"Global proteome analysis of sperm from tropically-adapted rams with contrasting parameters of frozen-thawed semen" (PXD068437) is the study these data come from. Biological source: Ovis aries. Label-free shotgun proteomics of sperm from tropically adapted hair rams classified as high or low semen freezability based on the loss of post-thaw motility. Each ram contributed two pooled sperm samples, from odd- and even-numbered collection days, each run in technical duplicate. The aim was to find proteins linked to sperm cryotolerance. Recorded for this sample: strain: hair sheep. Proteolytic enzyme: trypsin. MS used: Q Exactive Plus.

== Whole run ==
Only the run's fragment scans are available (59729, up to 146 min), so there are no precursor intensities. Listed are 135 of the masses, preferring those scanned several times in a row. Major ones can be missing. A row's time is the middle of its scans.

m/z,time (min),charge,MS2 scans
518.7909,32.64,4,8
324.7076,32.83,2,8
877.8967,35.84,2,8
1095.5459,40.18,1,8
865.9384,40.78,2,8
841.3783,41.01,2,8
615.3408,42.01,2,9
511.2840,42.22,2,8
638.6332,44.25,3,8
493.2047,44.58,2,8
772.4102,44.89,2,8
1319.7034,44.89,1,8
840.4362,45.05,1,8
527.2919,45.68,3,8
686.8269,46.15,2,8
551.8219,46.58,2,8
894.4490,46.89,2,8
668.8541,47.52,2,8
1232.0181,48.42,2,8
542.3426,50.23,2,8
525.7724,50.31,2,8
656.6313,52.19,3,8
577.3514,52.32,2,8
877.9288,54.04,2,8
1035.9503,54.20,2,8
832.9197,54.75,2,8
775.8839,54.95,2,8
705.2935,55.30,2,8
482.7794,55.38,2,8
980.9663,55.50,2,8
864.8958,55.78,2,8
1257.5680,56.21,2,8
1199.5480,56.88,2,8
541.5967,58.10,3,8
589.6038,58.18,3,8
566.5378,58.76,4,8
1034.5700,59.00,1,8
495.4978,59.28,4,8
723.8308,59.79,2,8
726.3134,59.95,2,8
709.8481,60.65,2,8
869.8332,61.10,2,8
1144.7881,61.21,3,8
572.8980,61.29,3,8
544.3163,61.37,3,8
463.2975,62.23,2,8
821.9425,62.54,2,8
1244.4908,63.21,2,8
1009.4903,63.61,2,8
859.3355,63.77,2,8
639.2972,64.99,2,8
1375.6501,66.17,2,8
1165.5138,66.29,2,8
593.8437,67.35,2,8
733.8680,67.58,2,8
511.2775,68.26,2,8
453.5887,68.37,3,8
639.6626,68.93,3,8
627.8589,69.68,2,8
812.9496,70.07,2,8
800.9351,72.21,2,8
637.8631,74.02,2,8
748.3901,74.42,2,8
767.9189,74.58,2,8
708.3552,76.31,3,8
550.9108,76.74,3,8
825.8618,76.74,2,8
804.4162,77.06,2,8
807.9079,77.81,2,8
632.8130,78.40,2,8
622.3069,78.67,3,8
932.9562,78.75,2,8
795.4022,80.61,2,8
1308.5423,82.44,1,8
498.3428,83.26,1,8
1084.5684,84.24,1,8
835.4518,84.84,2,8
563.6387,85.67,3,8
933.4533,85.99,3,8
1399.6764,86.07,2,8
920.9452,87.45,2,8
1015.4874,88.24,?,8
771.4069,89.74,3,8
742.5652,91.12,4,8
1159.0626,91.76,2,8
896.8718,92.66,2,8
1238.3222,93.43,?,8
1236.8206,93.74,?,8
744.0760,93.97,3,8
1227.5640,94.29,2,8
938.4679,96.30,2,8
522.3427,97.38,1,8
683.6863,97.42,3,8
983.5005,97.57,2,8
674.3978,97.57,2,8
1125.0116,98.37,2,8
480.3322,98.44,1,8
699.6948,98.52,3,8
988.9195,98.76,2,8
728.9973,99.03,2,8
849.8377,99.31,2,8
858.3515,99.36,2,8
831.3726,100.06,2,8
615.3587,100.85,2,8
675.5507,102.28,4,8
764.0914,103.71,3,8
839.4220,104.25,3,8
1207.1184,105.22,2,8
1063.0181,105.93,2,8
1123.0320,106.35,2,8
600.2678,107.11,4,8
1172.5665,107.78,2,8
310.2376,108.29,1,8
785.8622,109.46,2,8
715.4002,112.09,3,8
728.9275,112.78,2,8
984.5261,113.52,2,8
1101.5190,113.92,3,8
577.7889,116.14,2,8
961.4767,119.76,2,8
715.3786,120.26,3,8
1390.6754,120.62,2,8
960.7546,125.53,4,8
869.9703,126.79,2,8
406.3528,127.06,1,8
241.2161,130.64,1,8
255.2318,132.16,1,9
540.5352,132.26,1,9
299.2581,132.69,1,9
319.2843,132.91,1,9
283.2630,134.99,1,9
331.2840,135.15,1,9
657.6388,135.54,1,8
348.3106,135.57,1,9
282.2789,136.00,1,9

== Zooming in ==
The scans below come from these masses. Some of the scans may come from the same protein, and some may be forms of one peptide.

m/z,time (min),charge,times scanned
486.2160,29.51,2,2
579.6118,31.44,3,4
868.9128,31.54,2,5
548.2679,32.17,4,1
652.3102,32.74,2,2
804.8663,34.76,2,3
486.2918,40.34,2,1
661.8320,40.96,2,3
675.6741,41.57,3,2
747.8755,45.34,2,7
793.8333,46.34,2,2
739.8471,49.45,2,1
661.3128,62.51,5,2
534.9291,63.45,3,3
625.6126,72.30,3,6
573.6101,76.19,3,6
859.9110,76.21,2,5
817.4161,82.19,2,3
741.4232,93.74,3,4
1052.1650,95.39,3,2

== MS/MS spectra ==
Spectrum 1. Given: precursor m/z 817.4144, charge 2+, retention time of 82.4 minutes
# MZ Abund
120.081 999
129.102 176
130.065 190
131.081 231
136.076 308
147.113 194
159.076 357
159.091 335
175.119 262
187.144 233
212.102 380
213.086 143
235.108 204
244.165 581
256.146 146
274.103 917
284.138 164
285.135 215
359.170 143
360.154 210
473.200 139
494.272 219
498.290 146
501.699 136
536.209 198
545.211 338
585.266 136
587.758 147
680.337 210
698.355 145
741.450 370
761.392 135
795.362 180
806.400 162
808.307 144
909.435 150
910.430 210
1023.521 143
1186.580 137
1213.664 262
Best candidate: SADFPNFNPSSLLPK
How sure: good, 90%
Source protein: Carbonic anhydrase (JEQ12_019549, A0A6P7ED26)
Peaks accounted for: y1 147.11; y2 244.17; y7 741.45; y11 1213.66; b2 159.08; b3 274.10; y1-H2O 129.10; a2 131.08; FPN internal 359.17; DFP internal 360.15; PSSLL internal 498.29; immonium F 120.08

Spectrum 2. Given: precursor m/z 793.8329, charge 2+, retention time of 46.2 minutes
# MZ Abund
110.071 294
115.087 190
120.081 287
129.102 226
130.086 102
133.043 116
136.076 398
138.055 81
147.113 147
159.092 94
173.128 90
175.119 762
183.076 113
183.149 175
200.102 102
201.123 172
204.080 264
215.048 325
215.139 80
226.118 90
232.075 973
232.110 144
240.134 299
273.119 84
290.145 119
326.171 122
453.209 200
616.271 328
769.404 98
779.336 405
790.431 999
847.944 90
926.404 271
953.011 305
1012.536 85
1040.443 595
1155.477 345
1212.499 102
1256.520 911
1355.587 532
Best candidate: AC[Carbamidomethyl]VTDNFYYYDR
How sure: firm, 99%
Source protein: Uncharacterized protein (A0AC11EER7)
Peaks accounted for: y1 175.12; y2 290.15; y3 453.21; y4 616.27; y5 779.34; y6 926.40; y7 1040.44; y8 1155.48; y9 1256.52; y10 1355.59; b2 232.08; y2-NH3 273.12; a2 204.08; VT-CO internal 173.13; VT internal 201.12; immonium F 120.08; immonium C(cam) 133.04; immonium Y 136.08

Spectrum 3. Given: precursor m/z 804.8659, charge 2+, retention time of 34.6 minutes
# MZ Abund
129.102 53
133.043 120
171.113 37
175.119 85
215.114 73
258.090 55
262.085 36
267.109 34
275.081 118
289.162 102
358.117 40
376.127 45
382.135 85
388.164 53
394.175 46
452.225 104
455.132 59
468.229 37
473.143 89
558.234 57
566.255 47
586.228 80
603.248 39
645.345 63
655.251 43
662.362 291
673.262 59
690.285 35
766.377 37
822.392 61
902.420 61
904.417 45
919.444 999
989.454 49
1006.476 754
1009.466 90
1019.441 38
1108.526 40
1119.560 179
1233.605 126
Best candidate: GGTC[Carbamidomethyl]NLSPC[Carbamidomethyl]PLYNR
How sure: firm, 98%
Source protein: Uncharacterized protein (A0AC11D3B5)
Peaks accounted for: y1 175.12; y2 289.16; y3 452.23; y5 662.36; y6 822.39; y7 919.44; y8 1006.48; y9 1119.56; y10 1233.61; b4 376.13; b7 690.29; y7-NH3 902.42; y8-NH3 989.45; b4-H2O 358.12; b5-NH3 473.14; b6-NH3 586.23; b7-NH3 673.26; PC[Carbamidomethyl] internal 258.09; TC[Carbamidomethyl] internal 262.09; C[Carbamidomethyl]N internal 275.08; C[Carbamidomethyl]NL internal 388.16; PC[Carbamidomethyl]PL internal 468.23; immonium C(cam) 133.04
Likely interfering peptide: VASELVNETVTAC[Carbamidomethyl]SK/2 at m/z 804.40, with b2 171.11; y3 394.18; y5 566.26; y7 766.38; y9 1009.47; y10 1108.53

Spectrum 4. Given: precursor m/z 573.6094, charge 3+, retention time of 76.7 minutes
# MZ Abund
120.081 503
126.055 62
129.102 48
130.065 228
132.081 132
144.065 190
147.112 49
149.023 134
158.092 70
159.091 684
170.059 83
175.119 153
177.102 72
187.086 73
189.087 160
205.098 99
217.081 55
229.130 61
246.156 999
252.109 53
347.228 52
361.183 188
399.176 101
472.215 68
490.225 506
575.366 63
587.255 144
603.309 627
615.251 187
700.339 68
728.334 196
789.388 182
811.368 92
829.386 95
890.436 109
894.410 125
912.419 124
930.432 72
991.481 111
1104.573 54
Best candidate: DTFNHLTTWLEDAR
How sure: firm, 99%
Source protein: Uncharacterized protein (JEQ12_019315, A0A6P7ECD4)
Peaks accounted for: y1 175.12; y2 246.16; y3 361.18; y4 490.23; y5 603.31; y6 789.39; y7 890.44; y8 991.48; y9 1104.57; b2 217.08; b5 615.25; b6 728.33; b7 829.39; b8 930.43; y1-NH3 158.09; y2-NH3 229.13; y4-H2O 472.22; b7-H2O 811.37; b8-H2O 912.42; a2 189.09; a5 587.26; a6 700.34; NH internal 252.11; FNH internal 399.18; immonium F 120.08; immonium W 159.09

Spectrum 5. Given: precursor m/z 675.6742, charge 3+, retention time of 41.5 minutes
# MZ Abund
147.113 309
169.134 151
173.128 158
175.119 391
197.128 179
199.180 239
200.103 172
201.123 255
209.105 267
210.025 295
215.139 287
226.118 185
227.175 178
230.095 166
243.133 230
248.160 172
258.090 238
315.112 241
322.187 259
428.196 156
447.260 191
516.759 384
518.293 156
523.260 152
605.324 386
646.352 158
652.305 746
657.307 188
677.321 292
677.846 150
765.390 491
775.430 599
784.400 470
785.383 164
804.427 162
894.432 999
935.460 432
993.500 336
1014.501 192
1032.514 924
Best candidate: AHLSNELEVPC[Carbamidomethyl]GLSAAQTK
How sure: firm, 99%
Source protein: Pro-interleukin-16 (IL16, A0A835ZRR9)
Peaks accounted for: y1 147.11; y2 248.16; y4 447.26; y5 518.29; y6 605.32; y8 775.43; y9 935.46; y10 1032.51; y10++ 516.76; b2 209.11; b3 322.19; b5 523.26; b6 652.31; b7 765.39; b8 894.43; b9 993.50; y10-H2O 1014.50; VP-CO internal 169.13; LS-CO internal 173.13; VP internal 197.13; AQ internal 200.10; LS internal 201.12; EL-CO internal 215.14; PC[Carbamidomethyl]-CO internal 230.10; EL internal 243.13; PC[Carbamidomethyl] internal 258.09; PC[Carbamidomethyl]G internal 315.11; PC[Carbamidomethyl]GL internal 428.20

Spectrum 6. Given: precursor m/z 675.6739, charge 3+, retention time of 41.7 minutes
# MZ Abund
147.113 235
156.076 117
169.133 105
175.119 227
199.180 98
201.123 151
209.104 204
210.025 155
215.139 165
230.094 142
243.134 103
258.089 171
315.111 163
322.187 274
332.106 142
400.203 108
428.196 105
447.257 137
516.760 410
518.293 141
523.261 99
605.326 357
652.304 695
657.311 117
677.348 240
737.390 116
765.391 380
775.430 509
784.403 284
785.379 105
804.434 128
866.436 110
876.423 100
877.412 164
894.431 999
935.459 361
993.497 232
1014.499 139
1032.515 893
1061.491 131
The same precursor as scan 5 and at about the same time. Shared peaks include scan 5's y1, y4, y5, y6, y8, y9, y10 and y10++.
Best candidate: AHLSNELEVPC[Carbamidomethyl]GLSAAQTK
How sure: firm, 99%
Source protein: Pro-interleukin-16 (IL16, A0A835ZRR9)
Peaks accounted for: y1 147.11; y4 447.26; y5 518.29; y6 605.33; y8 775.43; y9 935.46; y10 1032.52; y10++ 516.76; b2 209.10; b3 322.19; b5 523.26; b6 652.30; b7 765.39; b8 894.43; b9 993.50; y10-H2O 1014.50; b8-H2O 876.42; b8-NH3 877.41; a7 737.39; a8 866.44; LS internal 201.12; EL-CO internal 215.14; PC[Carbamidomethyl]-CO internal 230.09; EL internal 243.13; PC[Carbamidomethyl] internal 258.09; PC[Carbamidomethyl]G internal 315.11; PC[Carbamidomethyl]GL internal 428.20

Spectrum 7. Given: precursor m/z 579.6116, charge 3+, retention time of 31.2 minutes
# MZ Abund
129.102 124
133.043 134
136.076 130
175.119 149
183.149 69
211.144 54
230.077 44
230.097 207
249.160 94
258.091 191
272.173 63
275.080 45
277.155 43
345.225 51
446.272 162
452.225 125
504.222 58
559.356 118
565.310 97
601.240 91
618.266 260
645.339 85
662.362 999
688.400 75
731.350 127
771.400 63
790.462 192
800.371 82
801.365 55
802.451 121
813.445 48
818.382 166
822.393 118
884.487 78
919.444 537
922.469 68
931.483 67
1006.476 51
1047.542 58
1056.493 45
Relative to scan 3, this peptide measures about 128.10 Da heavier. The peaks in common include scan 3's y1, y3, y5, y6, y7 and y8. Moved by the same mass: scan 3's b4 to 504.22 (b5 here), b7 to 818.38 (b8 here).
Best candidate: KGGTC[Carbamidomethyl]NLSPC[Carbamidomethyl]PLYNR
How sure: firm, 99%
Source protein: Uncharacterized protein (A0AC11D3B5)
Peaks accounted for: y1 175.12; y3 452.23; y4 565.31; y5 662.36; y6 822.39; y7 919.44; y8 1006.48; b5 504.22; b6 618.27; b7 731.35; b8 818.38; y5-NH3 645.34; b6-NH3 601.24; b8-H2O 800.37; PL-CO internal 183.15; PL internal 211.14; PC[Carbamidomethyl]-CO internal 230.10; LY-CO internal 249.16; PC[Carbamidomethyl] internal 258.09; C[Carbamidomethyl]N internal 275.08; LY internal 277.16; immonium C(cam) 133.04; immonium Y 136.08

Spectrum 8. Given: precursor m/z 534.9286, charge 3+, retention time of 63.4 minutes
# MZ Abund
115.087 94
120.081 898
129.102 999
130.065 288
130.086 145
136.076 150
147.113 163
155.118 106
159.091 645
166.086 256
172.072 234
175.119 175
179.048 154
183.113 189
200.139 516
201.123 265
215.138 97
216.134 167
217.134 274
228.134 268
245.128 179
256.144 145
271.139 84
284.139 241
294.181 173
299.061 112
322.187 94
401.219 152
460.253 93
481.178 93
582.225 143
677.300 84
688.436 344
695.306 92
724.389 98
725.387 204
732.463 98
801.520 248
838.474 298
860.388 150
Best candidate: SKPFPWGDGNHTLF
How sure: fair, 75%
Source protein: Uncharacterized protein (LOC101117965, A0AC11CBN5), if the peptide is right
Peaks accounted for: y1 166.09; y8 860.39; b2 216.13; b4 460.25; b6-H2O 725.39; immonium F 120.08; immonium W 159.09

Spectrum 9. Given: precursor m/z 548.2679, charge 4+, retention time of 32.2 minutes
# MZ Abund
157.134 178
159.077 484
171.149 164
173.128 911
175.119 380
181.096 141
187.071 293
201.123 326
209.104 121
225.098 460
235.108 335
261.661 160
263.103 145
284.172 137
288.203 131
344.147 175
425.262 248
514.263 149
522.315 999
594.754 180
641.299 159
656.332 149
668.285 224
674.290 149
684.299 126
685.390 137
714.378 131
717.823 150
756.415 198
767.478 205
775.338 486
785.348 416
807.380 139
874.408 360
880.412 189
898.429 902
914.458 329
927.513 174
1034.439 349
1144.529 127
Best candidate: SHHGEEERPEFVAYPHLR
How sure: firm, 99%
Source protein: Uncharacterized protein (LOC101117965, A0AC11CBN5)
Peaks accounted for: y1 175.12; y2 288.20; y3 425.26; y4 522.32; y4++ 261.66; y6 756.42; b2 225.10; b10++ 594.75; b11++ 668.29; b12++ 717.82; b3-H2O 344.15

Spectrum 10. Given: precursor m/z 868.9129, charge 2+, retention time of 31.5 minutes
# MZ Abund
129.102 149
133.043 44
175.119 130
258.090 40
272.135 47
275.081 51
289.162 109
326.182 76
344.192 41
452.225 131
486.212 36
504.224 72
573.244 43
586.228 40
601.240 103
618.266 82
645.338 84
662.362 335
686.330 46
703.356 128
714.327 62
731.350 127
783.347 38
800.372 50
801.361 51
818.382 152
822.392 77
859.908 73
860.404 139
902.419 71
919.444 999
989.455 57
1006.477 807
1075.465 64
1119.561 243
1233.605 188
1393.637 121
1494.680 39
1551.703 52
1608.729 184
Same neutral mass as scan 7, in a different charge state and at about the same time. Recurring here: scan 7's b7, b8, y1, y3, y5, y6, y7 and y8.
Best candidate: KGGTC[Carbamidomethyl]NLSPC[Carbamidomethyl]PLYNR
How sure: firm, 99%
Source protein: Uncharacterized protein (A0AC11D3B5)
Peaks accounted for: y1 175.12; y2 289.16; y3 452.23; y5 662.36; y6 822.39; y7 919.44; y8 1006.48; y9 1119.56; y10 1233.61; y11 1393.64; y12 1494.68; y13 1551.70; y14 1608.73; b4 344.19; b5 504.22; b6 618.27; b7 731.35; b8 818.38; b10 1075.47; y2-NH3 272.14; y5-NH3 645.34; y7-NH3 902.42; y8-NH3 989.46; b4-H2O 326.18; b5-H2O 486.21; b6-NH3 601.24; b7-NH3 714.33; b8-H2O 800.37; b8-NH3 801.36; a7 703.36; parent-H2O++ 859.91; parent-NH3++ 860.40; PC[Carbamidomethyl] internal 258.09; C[Carbamidomethyl]N internal 275.08; immonium C(cam) 133.04

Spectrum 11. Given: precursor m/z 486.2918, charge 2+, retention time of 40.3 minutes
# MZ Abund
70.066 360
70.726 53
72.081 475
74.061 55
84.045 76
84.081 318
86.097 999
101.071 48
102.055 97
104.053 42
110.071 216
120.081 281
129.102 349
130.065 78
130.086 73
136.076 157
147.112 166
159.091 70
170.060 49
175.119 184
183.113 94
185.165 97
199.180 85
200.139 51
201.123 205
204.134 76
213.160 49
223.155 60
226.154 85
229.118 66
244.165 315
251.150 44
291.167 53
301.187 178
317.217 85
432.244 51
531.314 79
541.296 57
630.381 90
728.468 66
Best candidate: EVIVVDLGK
How sure: firm, 99%
Source protein: Chromosome 2 open reading frame 74 (C2orf74, A0AC11APX0)
Peaks accounted for: y1 147.11; y2 204.13; y3 317.22; y4 432.24; y5 531.31; y6 630.38; b2 229.12; y1-H2O 129.10; y1-NH3 130.09; a1 102.06; a2 201.12; VI-CO internal 185.17; VI internal 213.16; immonium V 72.08; immonium E-H2O 84.05; immonium K-NH3 84.08; immonium L/I 86.10

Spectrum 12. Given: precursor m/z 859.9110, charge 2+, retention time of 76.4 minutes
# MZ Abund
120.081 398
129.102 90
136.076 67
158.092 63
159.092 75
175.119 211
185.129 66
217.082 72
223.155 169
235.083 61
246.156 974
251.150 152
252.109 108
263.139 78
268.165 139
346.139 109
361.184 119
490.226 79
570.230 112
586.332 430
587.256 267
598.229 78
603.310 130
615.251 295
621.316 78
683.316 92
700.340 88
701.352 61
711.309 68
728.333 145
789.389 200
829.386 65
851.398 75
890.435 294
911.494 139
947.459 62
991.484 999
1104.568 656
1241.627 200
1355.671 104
The same neutral mass as scan 4, in a different charge state and at about the same time. Shared peaks include scan 4's y2, y3, y4, y5, y6, y7, y8 and y9.
Best candidate: DTFNHLTTWLEDAR
How sure: firm, 99%
Source protein: Uncharacterized protein (JEQ12_019315, A0A6P7ECD4)
Peaks accounted for: y1 175.12; y2 246.16; y3 361.18; y4 490.23; y5 603.31; y6 789.39; y7 890.44; y8 991.48; y9 1104.57; y10 1241.63; y10++ 621.32; y11 1355.67; b2 217.08; b5 615.25; b6 728.33; b7 829.39; y1-NH3 158.09; b3-H2O 346.14; b5-NH3 598.23; b6-NH3 711.31; a5 587.26; a6 700.34; parent-NH3++ 851.40; HL-CO internal 223.16; HL internal 251.15; NH internal 252.11; immonium F 120.08; immonium W 159.09

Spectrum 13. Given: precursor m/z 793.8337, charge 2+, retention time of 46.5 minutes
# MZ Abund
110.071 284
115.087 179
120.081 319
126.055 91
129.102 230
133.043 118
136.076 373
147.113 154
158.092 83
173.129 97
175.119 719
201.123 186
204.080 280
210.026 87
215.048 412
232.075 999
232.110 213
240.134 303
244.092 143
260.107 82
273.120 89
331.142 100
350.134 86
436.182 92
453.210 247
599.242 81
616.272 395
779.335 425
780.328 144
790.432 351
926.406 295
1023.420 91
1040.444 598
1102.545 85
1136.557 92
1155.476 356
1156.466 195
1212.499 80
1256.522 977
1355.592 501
Same precursor as scan 2 and at about the same time. The peaks in common include that scan's y3, y4, y5, y6, y7, y8, y9 and y10.
Best candidate: AC[Carbamidomethyl]VTDNFYYYDR
How sure: firm, 99%
Source protein: Uncharacterized protein (A0AC11EER7)
Peaks accounted for: y1 175.12; y3 453.21; y4 616.27; y5 779.34; y6 926.41; y7 1040.44; y8 1155.48; y9 1256.52; y10 1355.59; b2 232.08; b3 331.14; y1-NH3 158.09; y2-NH3 273.12; y3-NH3 436.18; y4-NH3 599.24; y7-NH3 1023.42; a2 204.08; VT-CO internal 173.13; VT internal 201.12; C[Carbamidomethyl]V-CO internal 232.11; C[Carbamidomethyl]V internal 260.11; immonium F 120.08; immonium C(cam) 133.04; immonium Y 136.08

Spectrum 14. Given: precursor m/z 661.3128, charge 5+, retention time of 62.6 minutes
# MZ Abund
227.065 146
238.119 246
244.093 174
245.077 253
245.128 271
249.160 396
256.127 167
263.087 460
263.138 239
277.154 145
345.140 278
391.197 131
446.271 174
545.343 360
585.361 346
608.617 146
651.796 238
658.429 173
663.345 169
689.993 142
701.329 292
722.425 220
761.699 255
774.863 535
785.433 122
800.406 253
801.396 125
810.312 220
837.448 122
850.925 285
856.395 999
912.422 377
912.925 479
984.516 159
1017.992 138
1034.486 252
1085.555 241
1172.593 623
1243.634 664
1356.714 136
Best candidate: SKPFPWGDGNHTLFHNPHVNPLPTGYEDE
How sure: tentative, 60%
Source protein: Uncharacterized protein (LOC101117965, A0AC11CBN5), if the peptide is right
Peaks accounted for: y2 263.09; y7 810.31; b7 800.41; b20+++ 761.70; y2-H2O 245.08

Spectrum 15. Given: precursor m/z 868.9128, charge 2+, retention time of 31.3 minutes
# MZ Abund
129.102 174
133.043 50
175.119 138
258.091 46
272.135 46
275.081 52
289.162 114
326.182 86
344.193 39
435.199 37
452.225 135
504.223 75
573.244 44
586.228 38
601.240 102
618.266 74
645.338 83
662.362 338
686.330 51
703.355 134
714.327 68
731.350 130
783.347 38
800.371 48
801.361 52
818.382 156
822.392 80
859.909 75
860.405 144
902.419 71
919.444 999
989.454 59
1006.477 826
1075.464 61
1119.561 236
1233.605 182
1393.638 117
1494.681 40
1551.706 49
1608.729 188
Same precursor as scan 10 and at about the same time. Recurring here: that scan's y7, y8, y9, y10, y11, y12, y13 and y14.
Best candidate: KGGTC[Carbamidomethyl]NLSPC[Carbamidomethyl]PLYNR
How sure: firm, 99%
Source protein: Uncharacterized protein (A0AC11D3B5)
Peaks accounted for: y1 175.12; y2 289.16; y3 452.23; y5 662.36; y6 822.39; y7 919.44; y8 1006.48; y9 1119.56; y10 1233.61; y11 1393.64; y12 1494.68; y13 1551.71; y14 1608.73; b4 344.19; b5 504.22; b6 618.27; b7 731.35; b8 818.38; b10 1075.46; y2-NH3 272.14; y3-NH3 435.20; y5-NH3 645.34; y7-NH3 902.42; y8-NH3 989.45; b4-H2O 326.18; b6-NH3 601.24; b7-NH3 714.33; b8-H2O 800.37; b8-NH3 801.36; a7 703.36; parent-H2O++ 859.91; parent-NH3++ 860.41; PC[Carbamidomethyl] internal 258.09; C[Carbamidomethyl]N internal 275.08; immonium C(cam) 133.04

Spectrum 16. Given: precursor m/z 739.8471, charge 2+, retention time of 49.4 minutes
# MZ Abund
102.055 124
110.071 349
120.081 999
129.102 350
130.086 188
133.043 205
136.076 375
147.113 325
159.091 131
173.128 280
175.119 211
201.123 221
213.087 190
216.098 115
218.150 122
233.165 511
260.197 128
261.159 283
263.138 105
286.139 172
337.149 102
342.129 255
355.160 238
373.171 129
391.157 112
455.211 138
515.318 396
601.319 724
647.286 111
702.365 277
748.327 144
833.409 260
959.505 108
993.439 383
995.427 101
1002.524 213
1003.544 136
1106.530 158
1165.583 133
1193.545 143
Best candidate: GDLSLC[Carbamidomethyl]MTPDEIK
How sure: firm, 99%
Source protein: Pro-interleukin-16 (IL16, A0A835ZRR9)
Peaks accounted for: y1 147.11; y2 260.20; y5 601.32; y6 702.37; y7 833.41; y8 993.44; y9 1106.53; y10 1193.55; b3 286.14; b4 373.17; y1-H2O 129.10; y1-NH3 130.09; b4-H2O 355.16; PDE internal 342.13; PDEI internal 455.21; immonium E 102.06; immonium C(cam) 133.04

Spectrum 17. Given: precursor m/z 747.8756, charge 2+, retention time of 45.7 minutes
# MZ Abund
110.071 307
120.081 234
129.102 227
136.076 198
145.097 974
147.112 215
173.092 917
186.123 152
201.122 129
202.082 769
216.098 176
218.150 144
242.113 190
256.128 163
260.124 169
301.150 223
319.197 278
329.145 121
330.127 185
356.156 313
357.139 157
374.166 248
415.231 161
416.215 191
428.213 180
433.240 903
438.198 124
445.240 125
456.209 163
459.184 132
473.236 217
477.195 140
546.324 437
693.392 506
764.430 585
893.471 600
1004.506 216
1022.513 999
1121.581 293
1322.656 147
Best candidate: TASNVEEAFINTAK
How sure: firm, 99%
Source protein: Uncharacterized protein (JEQ12_019315, A0A6P7ECD4)
Peaks accounted for: y1 147.11; y2 218.15; y3 319.20; y4 433.24; y5 546.32; y6 693.39; y7 764.43; y8 893.47; y9 1022.51; y10 1121.58; y12 1322.66; b2 173.09; b3 260.12; b4 374.17; b5 473.24; y1-H2O 129.10; y2-NH3 201.12; y4-H2O 415.23; y4-NH3 416.22; y9-H2O 1004.51; b3-H2O 242.11; b4-H2O 356.16; b4-NH3 357.14; b5-NH3 456.21; a2 145.10; a5 445.24; SN internal 202.08; NT internal 216.10; SNV internal 301.15; EEA internal 330.13; EEAF internal 477.20; immonium F 120.08

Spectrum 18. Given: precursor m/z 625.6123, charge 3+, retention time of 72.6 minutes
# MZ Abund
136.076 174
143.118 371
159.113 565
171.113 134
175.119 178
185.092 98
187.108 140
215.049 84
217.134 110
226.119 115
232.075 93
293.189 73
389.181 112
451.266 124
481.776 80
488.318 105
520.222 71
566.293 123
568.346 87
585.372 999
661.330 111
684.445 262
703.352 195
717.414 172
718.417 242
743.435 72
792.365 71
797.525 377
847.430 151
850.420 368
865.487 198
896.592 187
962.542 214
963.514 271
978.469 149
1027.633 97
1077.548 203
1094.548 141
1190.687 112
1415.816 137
Best candidate: AC[Carbamidomethyl]EEGSFMIFHDLYR
How sure: firm, 99%
Source protein: Uncharacterized protein (A0AC11EER7)
Peaks accounted for: y1 175.12; y3 451.27; y4 566.29; y5 703.35; y6 850.42; y7 963.51; y8 1094.55; b2 232.08; immonium Y 136.08

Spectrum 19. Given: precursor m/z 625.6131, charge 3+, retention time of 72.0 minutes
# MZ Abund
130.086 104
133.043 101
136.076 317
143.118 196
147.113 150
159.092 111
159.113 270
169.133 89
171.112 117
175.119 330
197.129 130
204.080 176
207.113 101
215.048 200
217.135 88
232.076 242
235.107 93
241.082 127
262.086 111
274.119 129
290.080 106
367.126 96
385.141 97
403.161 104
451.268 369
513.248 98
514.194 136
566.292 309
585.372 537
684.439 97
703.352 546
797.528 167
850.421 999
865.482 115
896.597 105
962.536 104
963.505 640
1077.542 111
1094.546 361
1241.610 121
Same precursor as scan 18. The peaks in common include scan 18's b2, y1, y3, y4, y5, y6, y7 and y8.
Best candidate: AC[Carbamidomethyl]EEGSFMIFHDLYR
How sure: firm, 99%
Source protein: Uncharacterized protein (A0AC11EER7)
Peaks accounted for: y1 175.12; y3 451.27; y4 566.29; y5 703.35; y6 850.42; y7 963.51; y8 1094.55; y9 1241.61; b2 232.08; a2 204.08; SF-CO internal 207.11; SF internal 235.11; C[Carbamidomethyl]E-CO internal 262.09; C[Carbamidomethyl]E internal 290.08; IFHD internal 513.25; immonium C(cam) 133.04; immonium Y 136.08

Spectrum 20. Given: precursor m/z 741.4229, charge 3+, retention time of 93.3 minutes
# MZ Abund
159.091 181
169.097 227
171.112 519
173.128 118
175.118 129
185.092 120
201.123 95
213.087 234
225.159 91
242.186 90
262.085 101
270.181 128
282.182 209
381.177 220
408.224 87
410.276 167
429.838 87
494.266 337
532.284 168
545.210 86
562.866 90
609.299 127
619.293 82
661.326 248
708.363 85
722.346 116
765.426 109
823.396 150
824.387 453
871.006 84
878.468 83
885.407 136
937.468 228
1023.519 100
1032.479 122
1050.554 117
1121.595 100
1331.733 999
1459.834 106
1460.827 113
Best candidate: AVVPDPALKPLALLYEQAASR
How sure: firm, 99%
Source protein: Carbonic anhydrase (JEQ12_019549, A0A6P7ED26)
Peaks accounted for: y1 175.12; y5 532.28; y6 661.33; y7 824.39; y8 937.47; y9 1050.55; y10 1121.60; y12 1331.73; y13 1459.83; y16++ 871.01; b2 171.11; b3 270.18; a3 242.19; PA internal 169.10; PD-CO internal 185.09; PD internal 213.09; PAL internal 282.18; PDPA internal 381.18; PALK internal 410.28; y13 iso1 1460.83

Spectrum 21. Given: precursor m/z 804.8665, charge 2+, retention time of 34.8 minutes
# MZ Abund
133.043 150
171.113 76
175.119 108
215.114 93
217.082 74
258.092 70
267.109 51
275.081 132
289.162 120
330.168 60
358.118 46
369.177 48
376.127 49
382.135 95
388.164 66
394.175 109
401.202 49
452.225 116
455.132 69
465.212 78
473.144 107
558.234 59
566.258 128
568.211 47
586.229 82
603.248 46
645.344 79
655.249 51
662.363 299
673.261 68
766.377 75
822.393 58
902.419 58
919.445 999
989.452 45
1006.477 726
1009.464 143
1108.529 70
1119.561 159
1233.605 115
The same precursor as scan 3 and at about the same time. Shared peaks include scan 3's y2, y3, y5, y6, y7, y8, y9 and y10.
Best candidate: GGTC[Carbamidomethyl]NLSPC[Carbamidomethyl]PLYNR
How sure: firm, 98%
Source protein: Uncharacterized protein (A0AC11D3B5)
Peaks accounted for: y1 175.12; y2 289.16; y3 452.23; y5 662.36; y6 822.39; y7 919.45; y8 1006.48; y9 1119.56; y10 1233.61; b4 376.13; y7-NH3 902.42; y8-NH3 989.45; b4-H2O 358.12; b5-NH3 473.14; b6-NH3 586.23; b7-NH3 673.26; PC[Carbamidomethyl] internal 258.09; C[Carbamidomethyl]N internal 275.08; C[Carbamidomethyl]NL internal 388.16; immonium C(cam) 133.04
Likely interfering peptide: VASELVNETVTAC[Carbamidomethyl]SK/2 at m/z 804.40, with b2 171.11; y3 394.18; y4 465.21; y5 566.26; y7 766.38; y9 1009.46; y10 1108.53

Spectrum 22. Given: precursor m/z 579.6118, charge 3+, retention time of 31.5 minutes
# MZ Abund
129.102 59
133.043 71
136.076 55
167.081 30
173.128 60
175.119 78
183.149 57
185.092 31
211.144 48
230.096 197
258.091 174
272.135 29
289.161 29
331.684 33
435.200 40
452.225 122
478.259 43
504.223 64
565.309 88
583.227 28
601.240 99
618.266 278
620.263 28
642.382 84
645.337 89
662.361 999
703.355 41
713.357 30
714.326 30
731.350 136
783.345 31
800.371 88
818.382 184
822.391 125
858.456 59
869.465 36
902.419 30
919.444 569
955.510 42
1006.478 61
Same precursor as scan 7 and at about the same time. Recurring here: scan 7's b8, y1, y3, y4, y5, y6, y7 and y8.
Best candidate: KGGTC[Carbamidomethyl]NLSPC[Carbamidomethyl]PLYNR
How sure: firm, 99%
Source protein: Uncharacterized protein (A0AC11D3B5)
Peaks accounted for: y1 175.12; y2 289.16; y3 452.23; y4 565.31; y5 662.36; y5++ 331.68; y6 822.39; y7 919.44; y8 1006.48; b5 504.22; b6 618.27; b7 731.35; b8 818.38; y2-NH3 272.14; y3-NH3 435.20; y5-NH3 645.34; y7-NH3 902.42; b6-NH3 601.24; b7-NH3 714.33; b8-H2O 800.37; a7 703.36; SP-H2O internal 167.08; PL-CO internal 183.15; SP internal 185.09; PL internal 211.14; PC[Carbamidomethyl]-CO internal 230.10; PC[Carbamidomethyl] internal 258.09; immonium C(cam) 133.04; immonium Y 136.08

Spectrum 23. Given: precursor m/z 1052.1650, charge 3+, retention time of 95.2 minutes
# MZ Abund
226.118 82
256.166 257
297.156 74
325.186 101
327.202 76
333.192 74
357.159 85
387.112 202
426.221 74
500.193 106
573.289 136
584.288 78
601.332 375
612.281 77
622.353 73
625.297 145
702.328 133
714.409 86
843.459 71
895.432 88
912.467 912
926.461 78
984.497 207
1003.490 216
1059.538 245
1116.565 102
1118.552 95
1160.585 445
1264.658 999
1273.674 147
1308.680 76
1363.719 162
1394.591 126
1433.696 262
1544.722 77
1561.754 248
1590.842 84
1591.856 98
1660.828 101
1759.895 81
Best candidate: VGVVDC[Carbamidomethyl]FDTNTGEVVQC[Carbamidomethyl]ITFPIEFNHR with an M+1 precursor
How sure: good, 90%
Peaks accounted for: y3 426.22; y4 573.29; y5 702.33; y7 912.47; y8 1059.54; y9 1160.59; y10 1273.67; y11 1433.70; y12 1561.75; y13 1660.83; y14 1759.90; b3 256.17; b13 1394.59; y12-NH3 1544.72; b6-H2O 612.28; VVQ internal 327.20

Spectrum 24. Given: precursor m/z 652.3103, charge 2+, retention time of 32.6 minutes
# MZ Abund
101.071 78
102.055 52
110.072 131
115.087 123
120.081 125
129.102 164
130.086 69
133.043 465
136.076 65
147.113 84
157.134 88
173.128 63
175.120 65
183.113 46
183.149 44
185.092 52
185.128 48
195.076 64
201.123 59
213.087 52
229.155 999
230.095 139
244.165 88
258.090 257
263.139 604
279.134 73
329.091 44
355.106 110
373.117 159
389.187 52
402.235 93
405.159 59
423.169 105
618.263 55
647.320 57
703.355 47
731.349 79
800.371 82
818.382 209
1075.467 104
Compared with scan 15, this peptide measures about 433.20 Da lighter. Shared peaks include scan 15's b6, b7, b8 and b10. Shifted by that mass: that scan's y5 to 229.16 (y2 here), y6 to 389.19 (y3 here).
Best candidate: KGGTC[Carbamidomethyl]NLSPC[Carbamidomethyl]PL
How sure: good, 90%
Source protein: Uncharacterized protein (A0AC11D3B5)
Peaks accounted for: y2 229.16; y3 389.19; b6 618.26; b7 731.35; b8 818.38; b10 1075.47; b8-H2O 800.37; a7 703.36; immonium C(cam) 133.04

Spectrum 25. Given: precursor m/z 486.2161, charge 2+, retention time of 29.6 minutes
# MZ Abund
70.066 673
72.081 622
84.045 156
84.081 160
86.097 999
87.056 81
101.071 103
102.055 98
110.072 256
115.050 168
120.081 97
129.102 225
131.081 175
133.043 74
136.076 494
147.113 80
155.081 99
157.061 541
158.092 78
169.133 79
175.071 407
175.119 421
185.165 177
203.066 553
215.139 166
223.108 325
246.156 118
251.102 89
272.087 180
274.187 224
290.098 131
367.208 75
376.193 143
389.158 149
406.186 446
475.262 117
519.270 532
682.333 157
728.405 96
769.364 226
Best candidate: SDSYIC[Carbamidomethyl]AR
How sure: firm, 99%
Source protein: Uncharacterized protein (A0AC11D3B5)
Peaks accounted for: y1 175.12; y2 246.16; y3 406.19; y4 519.27; y5 682.33; y6 769.36; b2 203.07; b3 290.10; y1-NH3 158.09; y3-NH3 389.16; b3-H2O 272.09; a2 175.07; SY-CO internal 223.11; SY internal 251.10; immonium L/I 86.10; immonium C(cam) 133.04; immonium Y 136.08

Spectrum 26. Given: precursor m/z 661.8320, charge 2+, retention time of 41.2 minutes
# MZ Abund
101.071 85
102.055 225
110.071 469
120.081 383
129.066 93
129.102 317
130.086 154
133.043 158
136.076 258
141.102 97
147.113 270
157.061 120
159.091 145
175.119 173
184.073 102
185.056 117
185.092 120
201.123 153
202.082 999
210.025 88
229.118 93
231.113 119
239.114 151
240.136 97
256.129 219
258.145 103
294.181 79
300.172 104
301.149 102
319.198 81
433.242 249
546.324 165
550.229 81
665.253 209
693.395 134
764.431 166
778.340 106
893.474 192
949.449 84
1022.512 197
Compared with scan 17, the neutral mass is about 172.09 Da lighter. Recurring here: that scan's y1, y3, y4, y5, y6, y7, y8 and y9. Shifted by that mass: that scan's b4 to 202.08 (b2 here), b5 to 301.15 (b3 here).
Best candidate: SNVEEAFINTAK
How sure: firm, 99%
Source protein: Uncharacterized protein (JEQ12_019315, A0A6P7ECD4)
Peaks accounted for: y1 147.11; y3 319.20; y4 433.24; y5 546.32; y6 693.40; y7 764.43; y8 893.47; y9 1022.51; b2 202.08; b3 301.15; y1-H2O 129.10; y1-NH3 130.09; y2-NH3 201.12; b2-H2O 184.07; b2-NH3 185.06; VE internal 229.12; immonium E 102.06; immonium F 120.08

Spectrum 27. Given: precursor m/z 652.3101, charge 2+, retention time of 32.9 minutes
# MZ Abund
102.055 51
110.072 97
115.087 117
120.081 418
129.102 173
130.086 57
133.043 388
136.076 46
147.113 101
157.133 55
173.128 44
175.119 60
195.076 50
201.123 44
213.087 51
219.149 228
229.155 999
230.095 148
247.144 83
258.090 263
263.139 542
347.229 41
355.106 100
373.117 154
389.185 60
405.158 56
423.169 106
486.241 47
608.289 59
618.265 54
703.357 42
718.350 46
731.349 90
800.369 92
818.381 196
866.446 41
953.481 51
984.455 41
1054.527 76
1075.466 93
The same precursor as scan 24 and at about the same time. The peaks in common include that scan's b6, b7, b8, b10, y2 and y3.
Best candidate: KGGTC[Carbamidomethyl]NLSPC[Carbamidomethyl]PL
How sure: good, 90%
Source protein: Uncharacterized protein (A0AC11D3B5)
Peaks accounted for: y2 229.16; y3 389.19; y4 486.24; b6 618.27; b7 731.35; b8 818.38; b10 1075.47; b8-H2O 800.37; a7 703.36; immonium C(cam) 133.04

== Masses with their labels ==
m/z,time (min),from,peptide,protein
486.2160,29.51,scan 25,SDSYIC[Carbamidomethyl]AR,Uncharacterized protein (A0AC11D3B5)
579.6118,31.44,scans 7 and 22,KGGTC[Carbamidomethyl]NLSPC[Carbamidomethyl]PLYNR,Uncharacterized protein (A0AC11D3B5)
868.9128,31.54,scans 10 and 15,KGGTC[Carbamidomethyl]NLSPC[Carbamidomethyl]PLYNR,Uncharacterized protein (A0AC11D3B5)
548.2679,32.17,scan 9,SHHGEEERPEFVAYPHLR,Uncharacterized protein (A0AC11CBN5)
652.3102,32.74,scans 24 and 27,KGGTC[Carbamidomethyl]NLSPC[Carbamidomethyl]PL,Uncharacterized protein (A0AC11D3B5)
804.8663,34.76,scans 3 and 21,GGTC[Carbamidomethyl]NLSPC[Carbamidomethyl]PLYNR,Uncharacterized protein (A0AC11D3B5)
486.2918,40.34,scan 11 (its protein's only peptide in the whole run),EVIVVDLGK,C2orf74 (rests on one peptide)
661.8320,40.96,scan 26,SNVEEAFINTAK,Uncharacterized protein (A0A6P7ECD4)
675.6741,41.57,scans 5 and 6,AHLSNELEVPC[Carbamidomethyl]GLSAAQTK,IL16
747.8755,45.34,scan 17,TASNVEEAFINTAK,Uncharacterized protein (A0A6P7ECD4)
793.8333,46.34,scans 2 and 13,AC[Carbamidomethyl]VTDNFYYYDR,Uncharacterized protein (A0AC11EER7)
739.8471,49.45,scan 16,GDLSLC[Carbamidomethyl]MTPDEIK,IL16
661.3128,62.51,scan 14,SKPFPWGDGNHTLFHNPHVNPLPTGYEDE (uncertain),"Uncharacterized protein (A0AC11CBN5), if the peptide is right"
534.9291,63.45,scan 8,SKPFPWGDGNHTLF (uncertain),"Uncharacterized protein (A0AC11CBN5), if the peptide is right"
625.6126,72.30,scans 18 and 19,AC[Carbamidomethyl]EEGSFMIFHDLYR,Uncharacterized protein (A0AC11EER7)
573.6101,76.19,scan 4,DTFNHLTTWLEDAR,Uncharacterized protein (A0A6P7ECD4)
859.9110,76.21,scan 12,DTFNHLTTWLEDAR,Uncharacterized protein (A0A6P7ECD4)
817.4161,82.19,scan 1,SADFPNFNPSSLLPK,Carbonic anhydrase (A0A6P7ED26)
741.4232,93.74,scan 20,AVVPDPALKPLALLYEQAASR,Carbonic anhydrase (A0A6P7ED26)
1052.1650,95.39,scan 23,VGVVDC[Carbamidomethyl]FDTNTGEVVQC[Carbamidomethyl]ITFPIEFNHR with an M+1 precursor,-

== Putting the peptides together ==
- Scans 1 and 20: 2 peptides of Carbonic anhydrase (JEQ12_019549, A0A6P7ED26). These scans cover residues 37-57 and 172-186 of its 260 residues.
- Scans 2, 13, 18 and 19: 2 peptides of Uncharacterized protein (A0AC11EER7). These scans cover residues 64-75 and 91-105 of its 125 residues.
- Scans 3, 7, 10, 15, 21, 22, 24, 25 and 27: 4 peptides of Uncharacterized protein (A0AC11D3B5). These scans cover residues 234-256 of its 271 residues.
- Scans 4, 12, 17 and 26: 3 peptides of Uncharacterized protein (JEQ12_019315, A0A6P7ECD4). These scans cover residues 92-105 and 152-165 of its 212 residues.
- Scans 5, 6 and 16: 2 peptides of Pro-interleukin-16 (IL16, A0A835ZRR9). These scans cover residues 88-119 of its 1727 residues.